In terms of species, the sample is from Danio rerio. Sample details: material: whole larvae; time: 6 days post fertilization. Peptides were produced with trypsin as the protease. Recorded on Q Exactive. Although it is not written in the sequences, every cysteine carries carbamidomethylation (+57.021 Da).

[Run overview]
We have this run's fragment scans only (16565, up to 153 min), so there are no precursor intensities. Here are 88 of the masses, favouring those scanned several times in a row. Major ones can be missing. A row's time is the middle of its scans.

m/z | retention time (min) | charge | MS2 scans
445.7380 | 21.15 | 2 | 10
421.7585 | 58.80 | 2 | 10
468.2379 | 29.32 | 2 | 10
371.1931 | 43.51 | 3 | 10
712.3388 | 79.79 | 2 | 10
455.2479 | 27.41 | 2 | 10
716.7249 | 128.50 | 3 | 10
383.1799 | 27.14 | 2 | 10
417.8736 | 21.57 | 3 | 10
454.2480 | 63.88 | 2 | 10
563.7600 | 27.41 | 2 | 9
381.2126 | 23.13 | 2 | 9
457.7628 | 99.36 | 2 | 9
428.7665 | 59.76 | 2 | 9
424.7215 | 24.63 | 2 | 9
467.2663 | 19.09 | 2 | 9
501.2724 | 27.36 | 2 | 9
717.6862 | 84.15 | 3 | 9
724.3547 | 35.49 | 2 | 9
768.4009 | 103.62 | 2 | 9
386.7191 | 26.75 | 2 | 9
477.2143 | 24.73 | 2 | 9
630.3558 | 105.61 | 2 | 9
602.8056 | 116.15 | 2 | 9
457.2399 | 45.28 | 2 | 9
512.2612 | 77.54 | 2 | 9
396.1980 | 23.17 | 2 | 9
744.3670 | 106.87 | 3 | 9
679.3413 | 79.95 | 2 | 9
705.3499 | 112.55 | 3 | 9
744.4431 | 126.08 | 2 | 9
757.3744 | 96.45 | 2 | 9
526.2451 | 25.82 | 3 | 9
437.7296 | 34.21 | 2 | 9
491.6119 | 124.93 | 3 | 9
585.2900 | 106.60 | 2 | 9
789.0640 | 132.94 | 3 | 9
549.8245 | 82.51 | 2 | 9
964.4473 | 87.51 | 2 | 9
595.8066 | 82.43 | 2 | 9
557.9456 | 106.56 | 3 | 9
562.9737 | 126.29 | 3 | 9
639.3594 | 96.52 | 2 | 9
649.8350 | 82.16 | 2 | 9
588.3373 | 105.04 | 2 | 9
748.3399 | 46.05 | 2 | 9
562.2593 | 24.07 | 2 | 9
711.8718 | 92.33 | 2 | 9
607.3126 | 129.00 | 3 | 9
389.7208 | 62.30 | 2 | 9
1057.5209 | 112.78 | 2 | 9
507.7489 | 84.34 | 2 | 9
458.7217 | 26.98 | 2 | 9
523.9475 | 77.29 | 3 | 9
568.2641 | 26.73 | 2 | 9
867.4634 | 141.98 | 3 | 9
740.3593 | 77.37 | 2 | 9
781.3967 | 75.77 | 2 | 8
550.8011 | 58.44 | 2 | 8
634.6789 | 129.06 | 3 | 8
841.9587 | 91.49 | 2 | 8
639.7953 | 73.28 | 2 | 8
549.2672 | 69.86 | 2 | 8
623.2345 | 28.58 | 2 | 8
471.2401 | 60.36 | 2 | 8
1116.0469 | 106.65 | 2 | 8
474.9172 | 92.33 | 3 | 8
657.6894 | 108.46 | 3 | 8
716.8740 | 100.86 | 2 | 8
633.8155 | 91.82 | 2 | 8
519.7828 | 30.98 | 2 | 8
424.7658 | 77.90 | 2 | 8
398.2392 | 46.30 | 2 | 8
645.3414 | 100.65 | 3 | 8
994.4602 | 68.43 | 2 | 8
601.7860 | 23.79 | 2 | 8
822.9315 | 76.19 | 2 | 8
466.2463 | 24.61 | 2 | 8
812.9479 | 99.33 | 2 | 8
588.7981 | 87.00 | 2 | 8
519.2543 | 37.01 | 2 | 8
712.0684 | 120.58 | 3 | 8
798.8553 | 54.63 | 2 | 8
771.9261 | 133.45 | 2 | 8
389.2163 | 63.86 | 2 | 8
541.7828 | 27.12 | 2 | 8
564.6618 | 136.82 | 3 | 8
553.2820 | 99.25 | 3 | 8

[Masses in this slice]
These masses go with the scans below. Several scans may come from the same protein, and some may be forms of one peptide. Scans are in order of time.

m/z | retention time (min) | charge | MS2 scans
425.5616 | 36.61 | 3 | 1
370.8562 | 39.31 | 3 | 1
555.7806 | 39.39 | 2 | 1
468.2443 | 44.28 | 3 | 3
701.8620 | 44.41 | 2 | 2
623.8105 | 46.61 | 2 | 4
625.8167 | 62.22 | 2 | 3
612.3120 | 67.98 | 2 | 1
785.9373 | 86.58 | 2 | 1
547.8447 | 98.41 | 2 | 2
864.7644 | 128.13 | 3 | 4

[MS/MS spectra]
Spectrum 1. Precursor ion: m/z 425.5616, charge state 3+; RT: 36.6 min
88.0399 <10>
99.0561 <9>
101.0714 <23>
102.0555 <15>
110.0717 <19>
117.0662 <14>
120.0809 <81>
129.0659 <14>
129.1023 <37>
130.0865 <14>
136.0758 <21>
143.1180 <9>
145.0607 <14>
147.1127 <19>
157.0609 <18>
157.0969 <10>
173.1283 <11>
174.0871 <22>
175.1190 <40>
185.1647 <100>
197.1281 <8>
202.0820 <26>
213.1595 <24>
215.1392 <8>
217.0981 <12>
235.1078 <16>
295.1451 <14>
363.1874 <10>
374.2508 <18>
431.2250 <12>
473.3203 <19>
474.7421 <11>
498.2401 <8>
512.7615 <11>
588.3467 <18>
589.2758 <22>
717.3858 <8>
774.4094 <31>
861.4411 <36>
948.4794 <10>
Peak annotations:
y1 +R: 175.1190
y3 +AK: 374.2508
y4 +V: 473.3203
y5 +D: 588.3467
y6 +E: 717.3858
y7 +G: 774.4094
y8 +S: 861.4411
y8(2+): 431.2250
y9 +S: 948.4794
y9(2+): 474.7421
b2 +LV: 213.1595
a2: 185.1647
imm(D): 88.0399
imm(E): 102.0555
Match: LVNSSGEDVAKR
Estimated confidence: confident
Protein: Lamin-B2 (lmnb2, B3DFN3)

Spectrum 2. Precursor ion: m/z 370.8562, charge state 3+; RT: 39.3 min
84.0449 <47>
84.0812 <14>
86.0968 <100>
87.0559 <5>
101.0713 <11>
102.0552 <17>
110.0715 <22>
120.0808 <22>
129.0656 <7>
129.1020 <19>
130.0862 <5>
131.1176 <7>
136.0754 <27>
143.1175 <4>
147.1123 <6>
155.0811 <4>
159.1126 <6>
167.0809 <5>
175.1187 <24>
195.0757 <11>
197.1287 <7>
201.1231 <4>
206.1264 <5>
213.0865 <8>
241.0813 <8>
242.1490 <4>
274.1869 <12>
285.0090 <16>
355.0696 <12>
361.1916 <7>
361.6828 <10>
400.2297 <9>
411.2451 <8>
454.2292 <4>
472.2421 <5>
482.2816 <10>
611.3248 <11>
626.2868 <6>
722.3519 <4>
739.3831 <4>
Peak annotations:
y1 +R: 175.1187
y2 +V: 274.1869
y3 +H: 411.2451
y3(2+): 206.1264
y4 +A: 482.2816
y5 +E: 611.3248
y6 +Q: 739.3831
y6-NH3: 722.3519
y6-H2O(2+): 361.1916
y6-NH3(2+): 361.6828
b2-H2O: 241.0813
a1: 102.0552
LQ internal: 242.1490
imm(E-H2O): 84.0449
imm(L/I): 86.0968
imm(Q): 101.0713
imm(H): 110.0715
Match: EELQEAHVR
Estimated confidence: confident
Protein: Lamin-B2 (lmnb2, B3DFN3)

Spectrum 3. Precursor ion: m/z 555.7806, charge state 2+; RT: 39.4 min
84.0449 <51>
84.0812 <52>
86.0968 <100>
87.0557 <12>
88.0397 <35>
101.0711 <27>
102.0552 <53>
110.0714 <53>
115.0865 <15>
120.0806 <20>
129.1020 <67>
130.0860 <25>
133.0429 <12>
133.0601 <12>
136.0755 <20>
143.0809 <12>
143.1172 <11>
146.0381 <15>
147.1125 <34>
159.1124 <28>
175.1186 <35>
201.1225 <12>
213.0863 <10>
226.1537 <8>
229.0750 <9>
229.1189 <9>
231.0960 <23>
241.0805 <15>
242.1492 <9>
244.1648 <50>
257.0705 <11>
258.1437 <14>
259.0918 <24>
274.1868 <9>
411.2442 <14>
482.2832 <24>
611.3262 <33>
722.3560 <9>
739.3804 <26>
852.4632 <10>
The same neutral mass as scan 2, in a different charge state and at about the same time. Recurring here: scan 2's y1, y2, y3, y4, y5 and y6.
Peak annotations:
y1 +R: 175.1186
y2 +V: 274.1868
y3 +H: 411.2442
y4 +A: 482.2832
y5 +E: 611.3262
y6 +Q: 739.3804
y7 +L: 852.4632
b2 +EE: 259.0918
y6-NH3: 722.3560
b2-H2O: 241.0805
a1: 102.0552
a2: 231.0960
LQ internal: 242.1492
imm(E-H2O): 84.0449
imm(L/I): 86.0968
imm(Q): 101.0711
imm(H): 110.0714
Match: EELQEAHVR
Estimated confidence: confident
Protein: Lamin-B2 (lmnb2, B3DFN3)

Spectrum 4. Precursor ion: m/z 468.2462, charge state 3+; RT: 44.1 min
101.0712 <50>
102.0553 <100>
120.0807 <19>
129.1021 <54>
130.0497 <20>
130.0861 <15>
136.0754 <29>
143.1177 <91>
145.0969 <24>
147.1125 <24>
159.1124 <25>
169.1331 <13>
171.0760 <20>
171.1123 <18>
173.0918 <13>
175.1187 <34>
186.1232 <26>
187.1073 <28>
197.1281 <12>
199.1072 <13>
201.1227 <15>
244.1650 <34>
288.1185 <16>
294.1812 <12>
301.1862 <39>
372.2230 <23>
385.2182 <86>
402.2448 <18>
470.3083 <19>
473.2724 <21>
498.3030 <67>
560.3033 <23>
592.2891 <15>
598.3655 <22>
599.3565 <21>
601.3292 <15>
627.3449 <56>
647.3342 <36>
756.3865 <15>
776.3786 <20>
Peak annotations:
y1 +K: 147.1125
y2 +P: 244.1650
y3 +G: 301.1862
y4 +A: 372.2230
y5 +T: 473.2724
y6 +S: 560.3033
y7 +S: 647.3342
y8 +E: 776.3786
b3 +RVE: 385.2182
b4 +L: 498.3030
b5 +E: 627.3449
b6 +E: 756.3865
y1-H2O: 129.1021
y1-NH3: 130.0861
b2-NH3(2+): 120.0807
a4: 470.3083
imm(E): 102.0553
Match: RVELEESSTAGPK
Estimated confidence: confident
Protein: Lamin-B2 (lmnb2, B3DFN3)

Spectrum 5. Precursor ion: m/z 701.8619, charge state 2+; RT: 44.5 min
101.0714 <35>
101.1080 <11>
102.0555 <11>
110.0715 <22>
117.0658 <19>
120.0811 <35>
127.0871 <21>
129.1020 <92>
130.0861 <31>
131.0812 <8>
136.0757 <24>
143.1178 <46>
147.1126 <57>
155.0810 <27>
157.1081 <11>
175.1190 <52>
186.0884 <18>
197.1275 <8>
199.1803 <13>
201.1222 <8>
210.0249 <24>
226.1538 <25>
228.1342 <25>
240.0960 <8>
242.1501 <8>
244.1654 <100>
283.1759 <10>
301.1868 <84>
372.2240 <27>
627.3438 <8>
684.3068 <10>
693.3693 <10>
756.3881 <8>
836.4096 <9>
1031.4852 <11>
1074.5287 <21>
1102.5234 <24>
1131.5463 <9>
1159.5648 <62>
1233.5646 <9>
Same neutral mass as scan 4, at another charge and at about the same time. Recurring here: that scan's b5, b6, y1, y2, y3 and y4.
Peak annotations:
y1 +K: 147.1126
y2 +P: 244.1654
y3 +G: 301.1868
y4 +A: 372.2240
b5: 627.3438
b6 +E: 756.3881
b11: 1159.5648
y1-H2O: 129.1020
y1-NH3: 130.0861
y2-H2O: 226.1538
y3-H2O: 283.1759
imm(K): 101.1080
imm(E): 102.0555
Match: RVELEESSTAGPK
Estimated confidence: confident
Protein: Lamin-B2 (lmnb2, B3DFN3)

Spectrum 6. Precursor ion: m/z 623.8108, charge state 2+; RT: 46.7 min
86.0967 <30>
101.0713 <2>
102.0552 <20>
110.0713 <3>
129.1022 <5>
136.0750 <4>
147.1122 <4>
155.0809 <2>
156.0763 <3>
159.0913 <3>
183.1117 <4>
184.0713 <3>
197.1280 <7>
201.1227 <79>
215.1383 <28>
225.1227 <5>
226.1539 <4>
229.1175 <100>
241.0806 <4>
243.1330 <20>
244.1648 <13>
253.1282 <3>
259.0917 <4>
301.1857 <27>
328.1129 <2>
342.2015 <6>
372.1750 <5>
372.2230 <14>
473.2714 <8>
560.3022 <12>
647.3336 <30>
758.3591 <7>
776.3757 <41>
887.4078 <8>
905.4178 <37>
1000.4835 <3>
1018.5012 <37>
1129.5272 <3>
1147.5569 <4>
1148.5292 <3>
Against scan 5, this peptide measures about 156.10 Da lighter. The peaks in common include that scan's y1, y2, y3 and y4.
Peak annotations:
y1 +K: 147.1122
y2 +P: 244.1648
y3 +G: 301.1857
y4 +A: 372.2230
y5 +T: 473.2714
y6 +S: 560.3022
y7 +S: 647.3336
y8 +E: 776.3757
y9 +E: 905.4178
y10 +L: 1018.5012
b2 +VE: 229.1175
b3 +L: 342.2015
y1-H2O: 129.1022
y2-H2O: 226.1539
y8-H2O: 758.3591
y9-H2O: 887.4078
y10-H2O: 1000.4835
y11-H2O: 1129.5272
a2: 201.1227
GP internal: 155.0809
EL-CO internal: 215.1383
EL-H2O internal: 225.1227
EE-H2O internal: 241.0806
EL internal: 243.1330
EE internal: 259.0917
ELE internal: 372.1750
imm(L/I): 86.0967
imm(E): 102.0552
Match: VELEESSTAGPK
Estimated confidence: confident
Protein: Lamin-B2 (lmnb2, B3DFN3)

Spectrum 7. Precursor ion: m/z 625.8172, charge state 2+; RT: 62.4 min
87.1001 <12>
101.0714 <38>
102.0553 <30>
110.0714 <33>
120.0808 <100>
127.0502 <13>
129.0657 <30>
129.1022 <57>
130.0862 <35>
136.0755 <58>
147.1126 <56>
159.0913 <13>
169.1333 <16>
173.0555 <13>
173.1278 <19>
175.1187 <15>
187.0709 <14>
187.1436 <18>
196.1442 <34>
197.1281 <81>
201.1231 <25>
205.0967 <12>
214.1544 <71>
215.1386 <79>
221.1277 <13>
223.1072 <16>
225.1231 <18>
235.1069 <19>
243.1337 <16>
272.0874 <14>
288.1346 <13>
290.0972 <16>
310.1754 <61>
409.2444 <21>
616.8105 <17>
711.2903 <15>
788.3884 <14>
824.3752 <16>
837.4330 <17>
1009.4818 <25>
Peak annotations:
y1 +K: 147.1126
y2 +Y: 310.1754
y3 +V: 409.2444
y7: 837.4330
y9 +GD: 1009.4818
y1-H2O: 129.1022
y1-NH3: 130.0862
b2-NH3: 225.1231
b7-H2O: 711.2903
b8-H2O: 824.3752
a1: 101.0714
a2: 214.1544
p-H2O(2+): 616.8105
imm(E): 102.0553
imm(Y): 136.0755
Match: QIGDGEEIVYK
Estimated confidence: confident
Protein: Lamin-B2 (lmnb2, B3DFN3)

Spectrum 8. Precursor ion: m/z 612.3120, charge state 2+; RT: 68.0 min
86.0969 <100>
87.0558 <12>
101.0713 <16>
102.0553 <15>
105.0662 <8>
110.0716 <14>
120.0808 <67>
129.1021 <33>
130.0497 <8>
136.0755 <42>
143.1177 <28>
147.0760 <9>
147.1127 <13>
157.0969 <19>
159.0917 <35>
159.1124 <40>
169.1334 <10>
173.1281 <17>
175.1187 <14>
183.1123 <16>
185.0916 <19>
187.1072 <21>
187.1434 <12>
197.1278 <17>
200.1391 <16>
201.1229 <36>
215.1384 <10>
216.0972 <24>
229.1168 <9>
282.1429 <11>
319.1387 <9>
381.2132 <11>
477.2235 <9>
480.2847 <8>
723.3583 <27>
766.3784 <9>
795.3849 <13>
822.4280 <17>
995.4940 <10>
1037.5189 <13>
Peak annotations:
y1 +K: 147.1127
y7: 795.3849
y9 +TV: 995.4940
b2 +EV: 229.1168
y1-H2O: 129.1021
a1: 102.0553
a2: 201.1229
imm(L/I): 86.0969
imm(Y): 136.0755
Match: EVTVDYALGEK
Estimated confidence: fairly confident
Protein: CUB domain containing protein 1b (cdcp1b, A0A2R8PY98)

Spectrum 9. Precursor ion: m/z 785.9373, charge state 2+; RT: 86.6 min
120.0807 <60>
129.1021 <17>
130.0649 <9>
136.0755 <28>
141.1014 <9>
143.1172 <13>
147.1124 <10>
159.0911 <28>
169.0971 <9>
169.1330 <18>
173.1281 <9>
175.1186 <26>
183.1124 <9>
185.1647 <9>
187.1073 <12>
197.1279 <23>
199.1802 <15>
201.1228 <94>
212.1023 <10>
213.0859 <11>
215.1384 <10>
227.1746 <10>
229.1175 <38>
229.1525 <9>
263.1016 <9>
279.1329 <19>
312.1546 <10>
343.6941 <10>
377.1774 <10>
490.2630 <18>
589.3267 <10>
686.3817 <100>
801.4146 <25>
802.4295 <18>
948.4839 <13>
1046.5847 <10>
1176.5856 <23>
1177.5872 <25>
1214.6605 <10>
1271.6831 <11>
Peak annotations:
y1 +K: 147.1124
y12: 1214.6605
y13 +G: 1271.6831
b2 +VS: 187.1073
y1-H2O: 129.1021
y2-NH3: 229.1525
b2-H2O: 169.0971
Match: VSIGPASTGLVEVDVK
Estimated confidence: fairly confident
Protein: CUB domain containing protein 1b (cdcp1b, A0A2R8PY98)

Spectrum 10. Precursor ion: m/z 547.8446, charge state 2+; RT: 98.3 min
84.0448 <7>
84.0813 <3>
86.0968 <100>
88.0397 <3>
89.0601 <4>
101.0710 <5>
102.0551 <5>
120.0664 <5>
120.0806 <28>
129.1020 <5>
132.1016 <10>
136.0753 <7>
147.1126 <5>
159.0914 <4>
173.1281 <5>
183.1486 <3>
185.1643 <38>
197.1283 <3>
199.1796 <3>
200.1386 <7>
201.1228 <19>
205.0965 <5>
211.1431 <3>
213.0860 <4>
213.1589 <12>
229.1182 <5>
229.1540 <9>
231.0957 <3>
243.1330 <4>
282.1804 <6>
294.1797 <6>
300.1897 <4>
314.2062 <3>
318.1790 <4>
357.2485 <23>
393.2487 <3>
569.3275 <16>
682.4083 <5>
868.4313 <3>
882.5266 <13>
Peak annotations:
y1 +K: 147.1126
y3 +PL: 357.2485
y5 +PD: 569.3275
y6 +L: 682.4083
y8 +SL: 882.5266
b2 +LV: 213.1589
b3 +S: 300.1897
y1-H2O: 129.1020
b3-H2O: 282.1804
a2: 185.1643
SL-CO internal: 173.1281
LP-CO internal: 183.1486
SL internal: 201.1228
LP internal: 211.1431
PD internal: 213.0860
SLL internal: 314.2062
imm(K-NH3): 84.0813
imm(L/I): 86.0968
imm(D): 88.0397
Match: LVSLLPDPLK
Estimated confidence: confident
Protein: Alanine--glyoxylate aminotransferase 2, mitochondrial (agxt2, Q4V8R2)

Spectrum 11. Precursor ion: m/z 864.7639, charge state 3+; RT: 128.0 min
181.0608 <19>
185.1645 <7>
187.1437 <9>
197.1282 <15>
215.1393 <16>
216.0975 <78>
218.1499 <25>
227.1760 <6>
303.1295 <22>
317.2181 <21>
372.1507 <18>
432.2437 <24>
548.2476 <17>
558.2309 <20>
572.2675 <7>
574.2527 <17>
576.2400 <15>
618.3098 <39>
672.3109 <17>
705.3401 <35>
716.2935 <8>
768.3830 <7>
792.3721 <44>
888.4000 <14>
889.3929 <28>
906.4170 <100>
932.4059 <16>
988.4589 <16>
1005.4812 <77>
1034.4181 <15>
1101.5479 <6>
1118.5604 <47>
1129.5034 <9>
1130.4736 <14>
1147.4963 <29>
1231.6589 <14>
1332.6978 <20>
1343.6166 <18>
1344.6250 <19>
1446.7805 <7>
Peak annotations:
y2 +AK: 218.1499
y3 +V: 317.2181
y4 +D: 432.2437
y6 +GE: 618.3098
y7 +S: 705.3401
y8 +S: 792.3721
y9 +N: 906.4170
y10 +V: 1005.4812
y11 +L: 1118.5604
y12 +L: 1231.6589
y13 +T: 1332.6978
b2 +SQ: 216.0975
b3 +S: 303.1295
b5 +SW: 576.2400
b10: 1034.4181
b11 +I: 1147.4963
y9-H2O: 888.4000
y9-NH3: 889.3929
y10-NH3: 988.4589
y11-NH3: 1101.5479
b4-H2O: 372.1507
b5-H2O: 558.2309
b7-H2O: 716.2935
b11-NH3: 1130.4736
b13-H2O: 1343.6166
a5: 548.2476
LT-CO internal: 187.1437
LT-H2O internal: 197.1282
LT internal: 215.1393
IL internal: 227.1760
b13-H2O+i: 1344.6250
Match: SQSSWGTGENILTLLVNSSGEDVAK
Estimated confidence: confident
Protein: Lamin-B2 (lmnb2, B3DFN3)

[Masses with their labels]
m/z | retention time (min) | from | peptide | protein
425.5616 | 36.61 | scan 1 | LVNSSGEDVAKR | lmnb2
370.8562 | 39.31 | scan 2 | EELQEAHVR | lmnb2
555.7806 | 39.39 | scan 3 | EELQEAHVR | lmnb2
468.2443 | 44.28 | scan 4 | RVELEESSTAGPK | lmnb2
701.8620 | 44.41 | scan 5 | RVELEESSTAGPK | lmnb2
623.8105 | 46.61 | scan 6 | VELEESSTAGPK | lmnb2
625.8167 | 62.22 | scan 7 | QIGDGEEIVYK | lmnb2
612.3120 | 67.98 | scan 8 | EVTVDYALGEK | cdcp1b
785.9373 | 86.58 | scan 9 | VSIGPASTGLVEVDVK | cdcp1b
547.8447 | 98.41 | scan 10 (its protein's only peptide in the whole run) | LVSLLPDPLK | agxt2 (rests on one peptide)
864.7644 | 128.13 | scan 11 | SQSSWGTGENILTLLVNSSGEDVAK | lmnb2

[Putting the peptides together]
- Scans 1, 2, 3, 4, 5, 6, 7 and 11: 6 peptides of Lamin-B2 (lmnb2, B3DFN3). These scans cover residues 285-293, 415-427, 472-482 and 516-541 of its 583 residues.
- Scans 8 and 9: 2 peptides of CUB domain containing protein 1b (cdcp1b, A0A2R8PY98). These scans cover residues 205-220 and 273-283 of its 856 residues.